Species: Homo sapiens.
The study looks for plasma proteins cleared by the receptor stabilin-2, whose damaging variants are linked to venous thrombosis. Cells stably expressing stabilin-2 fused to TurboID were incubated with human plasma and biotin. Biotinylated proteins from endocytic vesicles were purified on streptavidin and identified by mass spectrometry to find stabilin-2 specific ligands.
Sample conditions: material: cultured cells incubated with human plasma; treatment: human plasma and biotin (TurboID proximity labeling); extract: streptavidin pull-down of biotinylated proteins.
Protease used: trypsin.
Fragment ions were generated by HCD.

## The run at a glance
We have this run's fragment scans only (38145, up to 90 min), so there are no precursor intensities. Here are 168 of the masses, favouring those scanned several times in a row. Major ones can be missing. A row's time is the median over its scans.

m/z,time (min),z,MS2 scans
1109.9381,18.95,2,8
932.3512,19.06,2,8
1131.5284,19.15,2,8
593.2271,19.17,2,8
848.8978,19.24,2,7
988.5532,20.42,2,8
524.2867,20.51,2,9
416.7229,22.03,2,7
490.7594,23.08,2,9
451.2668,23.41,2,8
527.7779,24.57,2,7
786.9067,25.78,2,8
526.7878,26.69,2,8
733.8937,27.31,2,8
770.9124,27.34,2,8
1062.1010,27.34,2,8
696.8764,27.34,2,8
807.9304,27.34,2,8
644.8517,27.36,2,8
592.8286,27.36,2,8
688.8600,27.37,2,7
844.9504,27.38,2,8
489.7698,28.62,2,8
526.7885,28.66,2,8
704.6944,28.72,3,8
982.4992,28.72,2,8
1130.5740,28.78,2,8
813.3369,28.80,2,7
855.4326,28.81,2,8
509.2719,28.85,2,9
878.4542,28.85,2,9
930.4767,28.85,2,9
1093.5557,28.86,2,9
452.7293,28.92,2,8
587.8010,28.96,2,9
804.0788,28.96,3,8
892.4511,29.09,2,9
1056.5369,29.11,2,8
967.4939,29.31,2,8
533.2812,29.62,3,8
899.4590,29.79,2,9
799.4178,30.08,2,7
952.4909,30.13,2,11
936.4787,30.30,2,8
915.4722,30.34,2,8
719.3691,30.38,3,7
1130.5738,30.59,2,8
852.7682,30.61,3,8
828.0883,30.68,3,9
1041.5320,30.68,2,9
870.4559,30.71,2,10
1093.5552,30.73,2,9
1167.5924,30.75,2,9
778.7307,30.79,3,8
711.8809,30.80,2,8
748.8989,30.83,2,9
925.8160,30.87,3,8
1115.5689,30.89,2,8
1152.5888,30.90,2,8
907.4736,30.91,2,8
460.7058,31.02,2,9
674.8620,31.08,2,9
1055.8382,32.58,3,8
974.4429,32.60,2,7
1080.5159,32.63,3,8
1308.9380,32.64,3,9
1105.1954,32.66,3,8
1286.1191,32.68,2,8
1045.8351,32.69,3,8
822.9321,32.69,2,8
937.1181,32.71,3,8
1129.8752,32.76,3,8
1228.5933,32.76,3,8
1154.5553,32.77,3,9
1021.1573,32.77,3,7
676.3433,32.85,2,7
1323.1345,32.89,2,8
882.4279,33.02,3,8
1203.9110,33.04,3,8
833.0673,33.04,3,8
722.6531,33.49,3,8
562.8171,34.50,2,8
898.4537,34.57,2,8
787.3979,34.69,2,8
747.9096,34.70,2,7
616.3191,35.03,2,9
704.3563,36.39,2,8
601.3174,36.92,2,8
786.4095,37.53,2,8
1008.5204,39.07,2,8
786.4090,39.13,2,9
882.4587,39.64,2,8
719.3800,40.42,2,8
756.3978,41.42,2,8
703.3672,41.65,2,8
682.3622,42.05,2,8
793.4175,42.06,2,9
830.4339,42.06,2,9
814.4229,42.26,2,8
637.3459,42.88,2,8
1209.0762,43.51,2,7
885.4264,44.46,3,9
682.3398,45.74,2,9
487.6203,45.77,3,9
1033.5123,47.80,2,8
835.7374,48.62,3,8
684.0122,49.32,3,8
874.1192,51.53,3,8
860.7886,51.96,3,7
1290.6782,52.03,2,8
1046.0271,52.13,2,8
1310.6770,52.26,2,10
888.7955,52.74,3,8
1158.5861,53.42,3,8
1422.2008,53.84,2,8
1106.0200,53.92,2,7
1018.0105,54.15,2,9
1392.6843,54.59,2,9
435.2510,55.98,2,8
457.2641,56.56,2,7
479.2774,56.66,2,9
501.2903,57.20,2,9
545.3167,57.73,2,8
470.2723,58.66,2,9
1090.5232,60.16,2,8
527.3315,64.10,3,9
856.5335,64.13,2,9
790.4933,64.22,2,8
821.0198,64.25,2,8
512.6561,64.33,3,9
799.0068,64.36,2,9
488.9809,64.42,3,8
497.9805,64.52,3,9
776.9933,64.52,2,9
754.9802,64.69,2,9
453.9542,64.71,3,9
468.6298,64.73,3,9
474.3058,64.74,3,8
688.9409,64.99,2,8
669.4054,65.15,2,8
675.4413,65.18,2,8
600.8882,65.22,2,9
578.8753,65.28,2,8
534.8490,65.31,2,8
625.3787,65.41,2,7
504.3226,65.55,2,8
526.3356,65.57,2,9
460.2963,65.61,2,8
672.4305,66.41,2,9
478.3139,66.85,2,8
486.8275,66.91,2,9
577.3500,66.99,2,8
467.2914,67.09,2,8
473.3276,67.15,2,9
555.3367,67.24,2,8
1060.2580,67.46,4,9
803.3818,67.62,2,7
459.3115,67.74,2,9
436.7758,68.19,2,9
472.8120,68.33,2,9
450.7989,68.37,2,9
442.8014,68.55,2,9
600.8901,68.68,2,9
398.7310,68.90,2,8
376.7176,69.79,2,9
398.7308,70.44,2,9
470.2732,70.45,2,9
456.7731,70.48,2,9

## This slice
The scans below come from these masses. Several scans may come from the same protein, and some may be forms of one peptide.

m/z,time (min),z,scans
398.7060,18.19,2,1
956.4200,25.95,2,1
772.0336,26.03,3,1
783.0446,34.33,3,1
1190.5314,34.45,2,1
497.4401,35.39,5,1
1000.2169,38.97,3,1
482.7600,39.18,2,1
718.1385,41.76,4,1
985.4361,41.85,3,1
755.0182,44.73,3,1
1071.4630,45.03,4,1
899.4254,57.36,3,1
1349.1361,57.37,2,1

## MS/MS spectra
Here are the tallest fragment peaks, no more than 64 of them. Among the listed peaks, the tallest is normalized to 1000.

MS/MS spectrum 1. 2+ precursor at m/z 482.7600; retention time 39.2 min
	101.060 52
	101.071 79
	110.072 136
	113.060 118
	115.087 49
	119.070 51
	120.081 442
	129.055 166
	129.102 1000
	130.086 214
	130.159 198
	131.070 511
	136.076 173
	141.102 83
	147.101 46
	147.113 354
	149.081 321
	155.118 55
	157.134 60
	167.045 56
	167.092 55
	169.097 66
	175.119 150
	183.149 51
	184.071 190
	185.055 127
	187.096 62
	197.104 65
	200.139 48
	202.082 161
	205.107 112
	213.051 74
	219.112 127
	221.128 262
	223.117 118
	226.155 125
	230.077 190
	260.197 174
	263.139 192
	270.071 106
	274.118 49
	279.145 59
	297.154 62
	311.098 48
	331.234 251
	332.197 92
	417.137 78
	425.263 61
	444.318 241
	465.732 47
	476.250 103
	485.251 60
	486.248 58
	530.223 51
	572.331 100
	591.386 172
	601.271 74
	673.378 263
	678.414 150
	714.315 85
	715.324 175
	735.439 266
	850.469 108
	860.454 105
Annotated peaks: 147.11 = y1+, 260.20 = y2+, 331.23 = y3+, 444.32 = y4+, 591.39 = y5+, 678.41 = y6+, 735.44 = y7+, 850.47 = y8+, 230.08 = b2+, 129.10 = y1-H2O+, 130.09 = y1-NH3+, 213.05 = b2-NH3+, 270.07 = b3-NH3+, 202.08 = a2+, 332.20 = FLA internal, 120.08 = F immonium
Shortlist:
  NN[+0.9840]GSFLAIK: good, 95%
Source protein: A disintegrin and metalloproteinase with thrombospondin motifs 1 (ADAMTS1, Q9UHI8)

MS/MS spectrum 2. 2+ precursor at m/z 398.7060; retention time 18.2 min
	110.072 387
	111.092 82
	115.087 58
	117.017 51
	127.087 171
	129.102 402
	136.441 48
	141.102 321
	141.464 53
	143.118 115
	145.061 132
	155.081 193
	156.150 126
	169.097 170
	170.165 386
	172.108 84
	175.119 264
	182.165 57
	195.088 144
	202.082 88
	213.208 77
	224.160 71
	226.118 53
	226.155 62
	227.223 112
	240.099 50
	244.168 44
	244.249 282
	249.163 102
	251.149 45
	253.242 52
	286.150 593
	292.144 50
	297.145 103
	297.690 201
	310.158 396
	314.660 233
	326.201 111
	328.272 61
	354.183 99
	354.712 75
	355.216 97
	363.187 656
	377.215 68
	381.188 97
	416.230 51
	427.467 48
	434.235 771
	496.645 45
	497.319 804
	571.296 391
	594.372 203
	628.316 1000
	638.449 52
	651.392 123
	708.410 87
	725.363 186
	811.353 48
Annotated peaks: 175.12 = y1+, 377.22 = y3+, 434.24 = y4+, 571.30 = y5+, 286.15 = y5++, 628.32 = y6+, 314.66 = y6++, 725.36 = y7+, 363.19 = y7++, 169.10 = b2+, 226.12 = b3+, 416.23 = y4-H2O+, 354.18 = y7-H2O++, 141.10 = a2+, 127.09 = PG-CO internal, 155.08 = PG internal, 195.09 = GH internal, 110.07 = H immonium
Shortlist:
  APGHGTTR: firm, 99%
Source protein: A disintegrin and metalloproteinase with thrombospondin motifs 1 (ADAMTS1, Q9UHI8)

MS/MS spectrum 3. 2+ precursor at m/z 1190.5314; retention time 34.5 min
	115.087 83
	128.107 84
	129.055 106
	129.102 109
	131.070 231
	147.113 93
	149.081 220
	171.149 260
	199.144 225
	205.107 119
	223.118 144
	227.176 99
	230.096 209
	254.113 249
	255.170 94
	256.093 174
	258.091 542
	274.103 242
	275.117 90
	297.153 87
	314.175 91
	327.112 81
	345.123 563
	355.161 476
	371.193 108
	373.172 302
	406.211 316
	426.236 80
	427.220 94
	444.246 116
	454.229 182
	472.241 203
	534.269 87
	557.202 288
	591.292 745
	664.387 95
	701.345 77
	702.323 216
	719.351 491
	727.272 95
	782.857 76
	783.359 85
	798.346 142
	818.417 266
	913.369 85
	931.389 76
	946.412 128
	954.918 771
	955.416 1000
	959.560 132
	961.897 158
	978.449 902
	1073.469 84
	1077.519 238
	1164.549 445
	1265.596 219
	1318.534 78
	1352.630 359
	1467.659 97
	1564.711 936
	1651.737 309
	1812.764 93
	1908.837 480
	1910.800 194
Annotated peaks: 147.11 = y1+, 406.21 = y3+, 534.27 = y4+, 591.29 = y5+, 719.35 = y6+, 818.42 = y7+, 978.45 = y8+, 1077.52 = y9+, 1164.55 = y10+, 1265.60 = y11+, 1352.63 = y12+, 1467.66 = y13+, 1564.71 = y14+, 782.86 = y14++, 1651.74 = y15+, 1908.84 = y17+, 954.92 = y17++, 199.14 = b2+, 371.19 = b4+, 472.24 = b5+, 129.10 = y1-H2O+, 702.32 = y6-NH3+, 946.41 = y17-NH3++, 454.23 = b5-H2O+, 798.35 = b8-H2O+, 171.15 = a2+, 444.25 = a5+, 230.10 = PC[+57.0215]-CO internal, 256.09 = DGT-H2O internal, 258.09 = PC[+57.0215] internal, 274.10 = DGT internal, 327.11 = PC[+57.0215]S-H2O internal, 345.12 = PC[+57.0215]S internal, 373.17 = VDGT internal, 557.20 = PC[+57.0215]SPD internal, 783.36 = y14++ iso1, 955.42 = y17++ iso1
Shortlist:
  VVDGTPC[+57.0215]SPDSTSVC[+57.0215]VQGQC[+57.0215]VK: firm, 99%
Source protein: A disintegrin and metalloproteinase with thrombospondin motifs 1 (ADAMTS1, Q9UHI8)

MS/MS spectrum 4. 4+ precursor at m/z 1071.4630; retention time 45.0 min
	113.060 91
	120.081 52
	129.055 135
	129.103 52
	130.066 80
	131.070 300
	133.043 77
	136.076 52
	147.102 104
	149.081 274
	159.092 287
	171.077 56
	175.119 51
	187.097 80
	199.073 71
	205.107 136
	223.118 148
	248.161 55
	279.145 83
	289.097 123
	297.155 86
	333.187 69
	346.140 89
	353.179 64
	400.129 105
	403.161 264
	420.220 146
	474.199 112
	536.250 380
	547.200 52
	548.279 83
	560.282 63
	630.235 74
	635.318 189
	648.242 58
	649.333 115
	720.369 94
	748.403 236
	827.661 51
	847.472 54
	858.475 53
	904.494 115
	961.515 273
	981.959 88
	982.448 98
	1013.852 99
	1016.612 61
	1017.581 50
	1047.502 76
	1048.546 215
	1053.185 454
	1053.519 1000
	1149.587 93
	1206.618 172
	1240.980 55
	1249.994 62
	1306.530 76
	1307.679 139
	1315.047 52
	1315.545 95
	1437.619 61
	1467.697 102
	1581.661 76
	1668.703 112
Annotated peaks: 248.16 = y2+, 536.25 = y4+, 635.32 = y5+, 748.40 = y6+, 847.47 = y7+, 904.49 = y8+, 961.52 = y9+, 1048.55 = y10+, 1149.59 = y11+, 1206.62 = y12+, 1467.70 = y14+, 289.10 = b2+, 1315.05 = b23++, 129.10 = y1-H2O+, 400.13 = b3-NH3+, 547.20 = b4-NH3+, 648.24 = b5-NH3+, 1249.99 = b22-NH3++, 1306.53 = b23-NH3++, 120.08 = F immonium, 133.04 = C(cam) immonium, 159.09 = W immonium, 1315.55 = b23++ iso1
Shortlist:
  QC[+57.0215]QFTFGEDSKHC[+57.0215]PDAASTC[+57.0215]STLWC[+57.0215]TGTSGGVLVC[+57.0215]QTK as its M+1 isotope: good, 85%
Source protein: A disintegrin and metalloproteinase with thrombospondin motifs 1 (ADAMTS1, Q9UHI8)

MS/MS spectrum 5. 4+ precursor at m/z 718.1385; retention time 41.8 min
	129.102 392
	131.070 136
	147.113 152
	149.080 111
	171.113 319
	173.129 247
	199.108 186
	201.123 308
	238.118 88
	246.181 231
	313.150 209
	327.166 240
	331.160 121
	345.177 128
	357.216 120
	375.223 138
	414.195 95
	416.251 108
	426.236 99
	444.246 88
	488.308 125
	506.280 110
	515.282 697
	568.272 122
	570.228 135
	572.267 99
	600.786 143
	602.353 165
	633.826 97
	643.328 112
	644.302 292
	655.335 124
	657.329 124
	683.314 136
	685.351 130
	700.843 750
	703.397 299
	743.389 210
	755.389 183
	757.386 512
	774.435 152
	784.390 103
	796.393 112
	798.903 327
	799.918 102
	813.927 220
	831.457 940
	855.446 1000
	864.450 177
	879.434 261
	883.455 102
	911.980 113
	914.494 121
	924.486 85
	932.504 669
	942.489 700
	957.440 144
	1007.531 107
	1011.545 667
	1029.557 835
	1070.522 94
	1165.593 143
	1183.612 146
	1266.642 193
Annotated peaks: 147.11 = y1+, 246.18 = y2+, 375.22 = y3+, 488.31 = y4+, 602.35 = y5+, 703.40 = y6+, 774.44 = y7+, 932.50 = y9+, 1029.56 = y10+, 515.28 = y10++, 201.12 = b2+, 345.18 = b4+, 444.25 = b5+, 831.46 = b9+, 643.33 = b13++, 700.84 = b14++, 757.39 = b15++, 813.93 = b16++, 864.45 = b17++, 129.10 = y1-H2O+, 357.22 = y3-H2O+, 914.49 = y9-H2O+, 1011.55 = y10-H2O+, 506.28 = y10-H2O++, 327.17 = b4-H2O+, 426.24 = b5-H2O+, 685.35 = b8-H2O+, 855.45 = b17-H2O++, 911.98 = b18-H2O++, 173.13 = a2+, 416.25 = a5+, 171.11 = PT-CO internal, 199.11 = PT internal, 331.16 = SGSV internal, 570.23 = PGYHD internal, 683.31 = PGYHDI internal
Shortlist:
  ISGSVTSAKPGYHDIITIPTGATNIEVK: firm, 99%
Source protein: A disintegrin and metalloproteinase with thrombospondin motifs 1 (ADAMTS1, Q9UHI8)

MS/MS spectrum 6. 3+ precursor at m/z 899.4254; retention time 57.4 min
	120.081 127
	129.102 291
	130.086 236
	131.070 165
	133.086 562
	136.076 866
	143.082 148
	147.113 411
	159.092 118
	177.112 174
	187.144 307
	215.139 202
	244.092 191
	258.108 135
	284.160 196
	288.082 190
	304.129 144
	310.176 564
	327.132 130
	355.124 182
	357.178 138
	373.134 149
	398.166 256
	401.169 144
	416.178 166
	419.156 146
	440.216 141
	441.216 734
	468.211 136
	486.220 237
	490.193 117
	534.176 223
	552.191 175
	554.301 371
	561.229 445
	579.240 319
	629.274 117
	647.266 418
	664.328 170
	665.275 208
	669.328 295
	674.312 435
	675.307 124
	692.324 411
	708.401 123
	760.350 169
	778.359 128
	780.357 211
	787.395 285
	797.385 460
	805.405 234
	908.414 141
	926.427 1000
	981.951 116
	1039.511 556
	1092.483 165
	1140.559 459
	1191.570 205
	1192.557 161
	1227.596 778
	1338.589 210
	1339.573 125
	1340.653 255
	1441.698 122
Annotated peaks: 147.11 = y1+, 310.18 = y2+, 441.22 = y3+, 554.30 = y4+, 669.33 = y5+, 797.39 = y6+, 926.43 = y7+, 1039.51 = y8+, 1140.56 = y9+, 1227.60 = y10+, 1191.57 = y20++, 143.08 = b2+, 258.11 = b3+, 416.18 = b5+, 579.24 = b6+, 692.32 = b7+, 805.41 = b8+, 1092.48 = b11+, 129.10 = y1-H2O+, 130.09 = y1-NH3+, 780.36 = y6-NH3+, 908.41 = y7-H2O+, 398.17 = b5-H2O+, 561.23 = b6-H2O+, 674.31 = b7-H2O+, 787.40 = b8-H2O+, 1338.59 = b13-H2O+, 1339.57 = b13-NH3+, 664.33 = a7+, 187.14 = TL-CO internal, 215.14 = TL internal, 244.09 = QD internal, 288.08 = N[+0.9840]GD internal, 355.12 = EQD-H2O internal, 357.18 = QDI internal, 373.13 = EQD internal, 401.17 = LN[+0.9840]GD internal, 486.22 = LEQD internal, 136.08 = Y immonium
Shortlist:
  AADGTYILN[+0.9840]GDYTLSTLEQDIMYK: good, 90%
Source protein: A disintegrin and metalloproteinase with thrombospondin motifs 1 (ADAMTS1, Q9UHI8)

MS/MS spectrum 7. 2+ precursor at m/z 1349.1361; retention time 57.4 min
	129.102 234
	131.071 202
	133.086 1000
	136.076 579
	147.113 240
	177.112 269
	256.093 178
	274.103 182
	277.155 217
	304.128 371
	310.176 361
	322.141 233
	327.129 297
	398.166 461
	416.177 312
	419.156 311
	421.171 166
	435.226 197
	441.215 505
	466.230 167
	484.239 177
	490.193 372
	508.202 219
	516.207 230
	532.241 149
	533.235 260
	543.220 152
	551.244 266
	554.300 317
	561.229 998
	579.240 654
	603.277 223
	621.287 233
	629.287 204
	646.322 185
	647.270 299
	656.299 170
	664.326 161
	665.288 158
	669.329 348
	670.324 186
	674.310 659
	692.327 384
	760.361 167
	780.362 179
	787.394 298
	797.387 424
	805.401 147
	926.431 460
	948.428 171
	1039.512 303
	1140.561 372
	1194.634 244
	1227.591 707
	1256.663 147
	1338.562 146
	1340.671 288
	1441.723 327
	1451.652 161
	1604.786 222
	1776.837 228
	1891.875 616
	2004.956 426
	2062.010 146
Annotated peaks: 147.11 = y1+, 310.18 = y2+, 441.22 = y3+, 554.30 = y4+, 669.33 = y5+, 797.39 = y6+, 926.43 = y7+, 1039.51 = y8+, 1140.56 = y9+, 1227.59 = y10+, 1340.67 = y11+, 1441.72 = y12+, 1604.79 = y13+, 1776.84 = y15+, 1891.88 = y16+, 2004.96 = y17+, 416.18 = b5+, 579.24 = b6+, 692.33 = b7+, 805.40 = b8+, 129.10 = y1-H2O+, 780.36 = y6-NH3+, 398.17 = b5-H2O+, 561.23 = b6-H2O+, 674.31 = b7-H2O+, 787.39 = b8-H2O+, 551.24 = a6+, 664.33 = a7+, 256.09 = DGT-H2O internal, 274.10 = DGT internal, 277.16 = YI internal, 304.13 = GTY-H2O internal, 322.14 = GTY internal, 435.23 = GTYI internal, 136.08 = Y immonium
Shortlist:
  AADGTYILN[+0.9840]GDYTLSTLEQDIMYK as its M+1 isotope: good, 90%
Source protein: A disintegrin and metalloproteinase with thrombospondin motifs 1 (ADAMTS1, Q9UHI8)

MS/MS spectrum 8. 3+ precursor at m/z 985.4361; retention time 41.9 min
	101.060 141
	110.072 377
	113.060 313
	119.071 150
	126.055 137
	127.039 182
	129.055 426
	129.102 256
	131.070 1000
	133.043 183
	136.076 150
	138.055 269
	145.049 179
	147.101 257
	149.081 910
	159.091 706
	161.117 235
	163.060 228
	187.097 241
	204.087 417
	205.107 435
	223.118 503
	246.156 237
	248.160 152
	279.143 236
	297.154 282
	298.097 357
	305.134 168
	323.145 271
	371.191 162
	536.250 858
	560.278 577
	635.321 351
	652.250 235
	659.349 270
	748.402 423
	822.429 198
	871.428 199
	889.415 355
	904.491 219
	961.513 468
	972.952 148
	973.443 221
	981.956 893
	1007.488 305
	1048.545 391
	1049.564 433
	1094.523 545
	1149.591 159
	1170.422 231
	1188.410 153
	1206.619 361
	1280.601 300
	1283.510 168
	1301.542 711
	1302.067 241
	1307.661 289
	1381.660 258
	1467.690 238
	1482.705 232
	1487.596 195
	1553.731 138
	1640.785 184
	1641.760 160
Annotated peaks: 248.16 = y2+, 536.25 = y4+, 635.32 = y5+, 748.40 = y6+, 904.49 = y8+, 961.51 = y9+, 1048.55 = y10+, 1149.59 = y11+, 1206.62 = y12+, 1307.66 = y13+, 1467.69 = y14+, 298.10 = b2+, 652.25 = b6+, 1487.60 = b13+, 129.10 = y1-H2O+, 1170.42 = b11-H2O+, 1283.51 = b12-H2O+, 110.07 = H immonium, 133.04 = C(cam) immonium, 159.09 = W immonium
Shortlist:
  HC[+57.0215]PDAASTC[+57.0215]STLWC[+57.0215]TGTSGGVLVC[+57.0215]QTK: firm, 99%
Source protein: A disintegrin and metalloproteinase with thrombospondin motifs 1 (ADAMTS1, Q9UHI8)

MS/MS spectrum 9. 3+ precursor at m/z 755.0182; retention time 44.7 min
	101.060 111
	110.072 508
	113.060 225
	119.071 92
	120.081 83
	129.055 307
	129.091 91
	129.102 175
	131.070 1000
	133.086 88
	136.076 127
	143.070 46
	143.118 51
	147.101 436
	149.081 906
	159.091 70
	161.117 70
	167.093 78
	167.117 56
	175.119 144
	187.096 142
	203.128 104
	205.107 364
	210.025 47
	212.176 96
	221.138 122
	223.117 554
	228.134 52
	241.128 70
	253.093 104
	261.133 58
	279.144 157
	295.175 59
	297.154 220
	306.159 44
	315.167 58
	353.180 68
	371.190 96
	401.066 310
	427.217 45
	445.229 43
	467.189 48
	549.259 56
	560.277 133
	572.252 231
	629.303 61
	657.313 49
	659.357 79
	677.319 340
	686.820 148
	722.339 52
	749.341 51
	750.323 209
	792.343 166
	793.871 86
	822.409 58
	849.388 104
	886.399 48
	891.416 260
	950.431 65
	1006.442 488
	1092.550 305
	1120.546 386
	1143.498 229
Annotated peaks: 175.12 = y1+, 306.16 = y2+, 549.26 = y4+, 677.32 = y5+, 792.34 = y6+, 891.42 = y7+, 1006.44 = y8+, 1143.50 = y9+, 572.25 = y9++, 657.31 = y11++, 750.32 = b6+, 849.39 = b7+, 950.43 = b8+, 1120.55 = b10+, 629.30 = b11++, 686.82 = b12++, 793.87 = b14++, 886.40 = b16++, 1092.55 = a10+, 749.34 = p-NH3+++, 467.19 = HDVD internal, 110.07 = H immonium, 120.08 = F immonium, 159.09 = W immonium
Shortlist:
  GREMFEVTGLHDVDQGWMR: firm, 99%
Source protein: Chitinase domain-containing protein 1 (CHID1, Q9BWS9)

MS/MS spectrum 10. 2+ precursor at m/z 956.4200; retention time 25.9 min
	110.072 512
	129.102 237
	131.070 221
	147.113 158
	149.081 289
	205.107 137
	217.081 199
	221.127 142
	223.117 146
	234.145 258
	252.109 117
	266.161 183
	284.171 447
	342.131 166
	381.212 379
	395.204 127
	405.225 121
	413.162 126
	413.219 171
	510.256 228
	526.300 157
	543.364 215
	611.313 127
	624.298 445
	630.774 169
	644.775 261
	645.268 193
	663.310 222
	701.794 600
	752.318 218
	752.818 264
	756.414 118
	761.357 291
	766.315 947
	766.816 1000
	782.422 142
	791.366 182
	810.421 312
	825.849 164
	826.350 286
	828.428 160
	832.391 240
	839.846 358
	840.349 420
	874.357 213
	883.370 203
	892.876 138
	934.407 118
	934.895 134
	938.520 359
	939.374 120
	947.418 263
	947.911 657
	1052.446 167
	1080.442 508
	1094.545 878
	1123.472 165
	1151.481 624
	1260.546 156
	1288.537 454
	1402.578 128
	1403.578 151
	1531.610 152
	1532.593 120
Annotated peaks: 147.11 = y1+, 234.15 = y2+, 381.21 = y3+, 510.26 = y4+, 624.30 = y5+, 761.36 = y6+, 832.39 = y7+, 405.23 = b3+, 663.31 = b5+, 791.37 = b6+, 1080.44 = b8+, 1151.48 = b9+, 1288.54 = b10+, 644.78 = b10++, 1402.58 = b11+, 701.79 = b11++, 1531.61 = b12+, 766.32 = b12++, 839.85 = b13++, 883.37 = b14++, 129.10 = y1-H2O+, 874.36 = b14-H2O++, 221.13 = a2+, 1052.45 = a8+, 1260.55 = a10+, 947.42 = p-H2O++, 947.91 = p-NH3++, 252.11 = HN internal, 110.07 = H immonium, 766.82 = b12++ iso1, 840.35 = b13++ iso1, 1403.58 = b11+ iso1
Shortlist:
  TFREEQC[+57.0215]EAHNEFSK: firm, 99%
Source protein: A disintegrin and metalloproteinase with thrombospondin motifs 1 (ADAMTS1, Q9UHI8)

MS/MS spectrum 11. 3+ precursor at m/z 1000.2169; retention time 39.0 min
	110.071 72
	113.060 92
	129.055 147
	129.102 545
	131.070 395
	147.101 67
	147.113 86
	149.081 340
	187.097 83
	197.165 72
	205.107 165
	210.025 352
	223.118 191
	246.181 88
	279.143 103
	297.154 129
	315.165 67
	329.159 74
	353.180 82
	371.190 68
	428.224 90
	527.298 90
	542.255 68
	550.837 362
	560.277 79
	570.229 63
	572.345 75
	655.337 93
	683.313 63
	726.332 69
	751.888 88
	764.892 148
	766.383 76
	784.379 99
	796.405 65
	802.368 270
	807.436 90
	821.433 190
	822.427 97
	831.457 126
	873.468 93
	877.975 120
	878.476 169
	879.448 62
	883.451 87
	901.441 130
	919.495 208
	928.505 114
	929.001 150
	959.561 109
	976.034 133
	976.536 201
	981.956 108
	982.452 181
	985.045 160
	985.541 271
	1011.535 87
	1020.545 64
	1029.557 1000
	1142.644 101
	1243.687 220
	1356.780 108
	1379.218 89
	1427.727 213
Annotated peaks: 147.11 = y1+, 246.18 = y2+, 1029.56 = y10+, 1142.64 = y11+, 1243.69 = y12+, 1356.78 = y13+, 572.35 = b6+, 831.46 = b9+, 959.56 = b10+, 764.89 = b15++, 821.43 = b16++, 877.98 = b17++, 928.51 = b18++, 985.05 = b19++, 129.10 = y1-H2O+, 919.50 = b18-H2O++, 976.03 = b19-H2O++, 976.54 = b19-NH3++, 542.26 = PTGATN internal, 570.23 = PGYHD internal, 683.31 = PGYHDI internal, 110.07 = H immonium, 878.48 = b17++ iso1, 929.00 = b18++ iso1, 985.54 = b19++ iso1
Shortlist:
  KISGSVTSAKPGYHDIITIPTGATNIEVK as its M+1 isotope: good, 90%
Source protein: A disintegrin and metalloproteinase with thrombospondin motifs 1 (ADAMTS1, Q9UHI8)

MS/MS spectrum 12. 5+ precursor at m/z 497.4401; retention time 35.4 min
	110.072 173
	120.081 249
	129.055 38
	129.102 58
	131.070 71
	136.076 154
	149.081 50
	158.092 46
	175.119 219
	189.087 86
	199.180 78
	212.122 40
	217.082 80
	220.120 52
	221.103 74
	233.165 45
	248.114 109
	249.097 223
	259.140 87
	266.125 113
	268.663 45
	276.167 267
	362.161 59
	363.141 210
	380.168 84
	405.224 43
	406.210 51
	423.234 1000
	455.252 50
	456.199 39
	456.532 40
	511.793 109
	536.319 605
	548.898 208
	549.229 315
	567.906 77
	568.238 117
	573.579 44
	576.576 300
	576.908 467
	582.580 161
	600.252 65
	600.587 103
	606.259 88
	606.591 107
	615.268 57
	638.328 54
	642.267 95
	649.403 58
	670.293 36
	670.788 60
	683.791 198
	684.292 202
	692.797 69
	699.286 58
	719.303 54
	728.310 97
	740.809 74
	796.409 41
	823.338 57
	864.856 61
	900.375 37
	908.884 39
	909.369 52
Annotated peaks: 175.12 = y1+, 276.17 = y2+, 423.23 = y3+, 212.12 = y3++, 536.32 = y4+, 268.66 = y4++, 649.40 = y5+, 266.13 = b2+, 380.17 = b3+, 692.80 = b12++, 158.09 = y1-NH3+, 259.14 = y2-NH3+, 405.22 = y3-H2O+, 406.21 = y3-NH3+, 248.11 = b2-H2O+, 249.10 = b2-NH3+, 362.16 = b3-H2O+, 363.14 = b3-NH3+, 615.27 = b11-H2O++, 683.79 = b12-H2O++, 684.29 = b12-NH3++, 823.34 = b14-NH3++, 908.88 = b16-H2O++, 909.37 = b16-NH3++, 189.09 = DT-CO internal, 217.08 = DT internal, 110.07 = H immonium, 120.08 = F immonium, 136.08 = Y immonium
Shortlist:
  QHNPPSDRDAEHYDTAILFTR: good, 90%
Source protein: A disintegrin and metalloproteinase with thrombospondin motifs 1 (ADAMTS1, Q9UHI8)

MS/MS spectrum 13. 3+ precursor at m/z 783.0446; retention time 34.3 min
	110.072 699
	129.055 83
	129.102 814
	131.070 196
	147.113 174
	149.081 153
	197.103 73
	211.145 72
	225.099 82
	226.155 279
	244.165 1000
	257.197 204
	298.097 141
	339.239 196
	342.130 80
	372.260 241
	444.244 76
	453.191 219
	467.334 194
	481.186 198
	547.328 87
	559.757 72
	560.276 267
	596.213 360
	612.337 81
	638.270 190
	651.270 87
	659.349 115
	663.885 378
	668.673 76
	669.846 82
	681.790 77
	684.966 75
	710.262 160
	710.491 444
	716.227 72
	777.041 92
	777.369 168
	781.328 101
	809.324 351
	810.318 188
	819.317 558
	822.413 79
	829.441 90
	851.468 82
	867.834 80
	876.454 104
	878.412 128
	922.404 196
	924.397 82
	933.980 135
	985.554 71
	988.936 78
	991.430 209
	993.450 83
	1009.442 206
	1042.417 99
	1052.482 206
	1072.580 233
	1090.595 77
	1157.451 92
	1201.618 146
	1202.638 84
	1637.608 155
Annotated peaks: 147.11 = y1+, 244.17 = y2+, 372.26 = y3+, 710.49 = y6+, 985.55 = y8+, 1072.58 = y9+, 1201.62 = y10+, 669.85 = y11++, 876.45 = y16++, 933.98 = y17++, 668.67 = y18+++, 481.19 = b4+, 596.21 = b5+, 710.26 = b7+, 809.32 = b8+, 922.40 = b9+, 1009.44 = b10+, 638.27 = b12++, 681.79 = b13++, 819.32 = b15++, 867.83 = b16++, 924.40 = b17++, 1052.48 = b19++, 129.10 = y1-H2O+, 226.16 = y2-H2O+, 991.43 = b10-H2O+, 810.32 = b15-H2O++, 453.19 = a4+, 781.33 = a8+, 777.04 = p-H2O+++, 777.37 = p-NH3+++, 197.10 = SH-CO internal, 211.15 = PL internal, 225.10 = SH internal, 257.20 = KK internal, 339.24 = PLK internal, 467.33 = PLKK internal, 110.07 = H immonium
Shortlist:
  C[+39.9949]LSHDGGVLSHESC[+57.0215]DPLKKPK: fair, 70%
Source protein: A disintegrin and metalloproteinase with thrombospondin motifs 1 (ADAMTS1, Q9UHI8), if the peptide is right

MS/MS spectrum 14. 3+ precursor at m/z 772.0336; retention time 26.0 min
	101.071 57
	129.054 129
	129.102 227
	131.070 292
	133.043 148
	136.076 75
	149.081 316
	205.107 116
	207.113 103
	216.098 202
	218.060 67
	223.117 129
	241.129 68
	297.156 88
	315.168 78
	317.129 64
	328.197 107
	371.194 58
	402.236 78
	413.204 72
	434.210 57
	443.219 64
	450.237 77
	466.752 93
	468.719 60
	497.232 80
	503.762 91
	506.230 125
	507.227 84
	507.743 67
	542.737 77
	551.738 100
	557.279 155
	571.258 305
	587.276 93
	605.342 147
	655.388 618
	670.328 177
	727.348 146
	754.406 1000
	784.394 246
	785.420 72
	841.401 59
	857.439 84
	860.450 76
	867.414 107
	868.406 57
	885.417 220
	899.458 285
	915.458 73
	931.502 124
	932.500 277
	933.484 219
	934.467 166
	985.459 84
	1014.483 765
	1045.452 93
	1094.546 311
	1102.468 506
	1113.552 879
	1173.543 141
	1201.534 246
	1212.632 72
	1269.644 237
Annotated peaks: 402.24 = y4+, 655.39 = y6+, 328.20 = y6++, 899.46 = y8+, 450.24 = y8++, 1014.48 = y9+, 507.74 = y9++, 1113.55 = y10+, 557.28 = y10++, 1212.63 = y11+, 1269.64 = y12+, 571.26 = b5+, 670.33 = b6+, 727.35 = b7+, 885.42 = b9+, 1045.45 = b10+, 1102.47 = b11+, 551.74 = b11++, 1201.53 = b12+, 129.10 = y1-H2O+, 867.41 = b9-H2O+, 434.21 = b9-H2O++, 542.74 = b11-H2O++, 1173.54 = a12+, 216.10 = GGT internal, 218.06 = C[+57.0215]G internal, 315.17 = VGGT internal, 317.13 = C[+57.0215]GV internal, 371.19 = GVVD internal, 101.07 = Q immonium, 133.04 = C(cam) immonium
Shortlist:
  NRQGDVGGTC[+57.0215]GVVDDEPRPTGK: firm, 99%
Source protein: A disintegrin and metalloproteinase with thrombospondin motifs 1 (ADAMTS1, Q9UHI8)

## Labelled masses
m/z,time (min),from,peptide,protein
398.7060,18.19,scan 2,APGHGTTR,ADAMTS1
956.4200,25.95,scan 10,TFREEQC[+57.0215]EAHNEFSK,ADAMTS1
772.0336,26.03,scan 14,NRQGDVGGTC[+57.0215]GVVDDEPRPTGK,ADAMTS1
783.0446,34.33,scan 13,C[+39.9949]LSHDGGVLSHESC[+57.0215]DPLKKPK (uncertain),"ADAMTS1, if the peptide is right"
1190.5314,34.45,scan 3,VVDGTPC[+57.0215]SPDSTSVC[+57.0215]VQGQC[+57.0215]VK,ADAMTS1
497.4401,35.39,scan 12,QHNPPSDRDAEHYDTAILFTR,ADAMTS1
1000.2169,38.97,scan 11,KISGSVTSAKPGYHDIITIPTGATNIEVK as its M+1 isotope,ADAMTS1
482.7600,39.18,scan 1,NN[+0.9840]GSFLAIK,ADAMTS1
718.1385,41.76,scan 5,ISGSVTSAKPGYHDIITIPTGATNIEVK,ADAMTS1
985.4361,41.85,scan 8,HC[+57.0215]PDAASTC[+57.0215]STLWC[+57.0215]TGTSGGVLVC[+57.0215]QTK,ADAMTS1
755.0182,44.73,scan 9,GREMFEVTGLHDVDQGWMR,CHID1
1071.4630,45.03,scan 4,QC[+57.0215]QFTFGEDSKHC[+57.0215]PDAASTC[+57.0215]STLWC[+57.0215]TGTSGGVLVC[+57.0215]QTK as its M+1 isotope,ADAMTS1
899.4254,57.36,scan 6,AADGTYILN[+0.9840]GDYTLSTLEQDIMYK,ADAMTS1
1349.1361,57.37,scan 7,AADGTYILN[+0.9840]GDYTLSTLEQDIMYK as its M+1 isotope,ADAMTS1

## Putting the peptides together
- Scans 1, 2, 3, 4, 5, 6, 7, 8, 10, 11, 12 and 14: 11 peptides of A disintegrin and metalloproteinase with thrombospondin motifs 1 (ADAMTS1, Q9UHI8). These scans cover residues 68-75, 189-210, 338-358, 487-524, 620-634, 677-698, 726-754 and 763-795 of its 967 residues. Scan 13 may belong here too.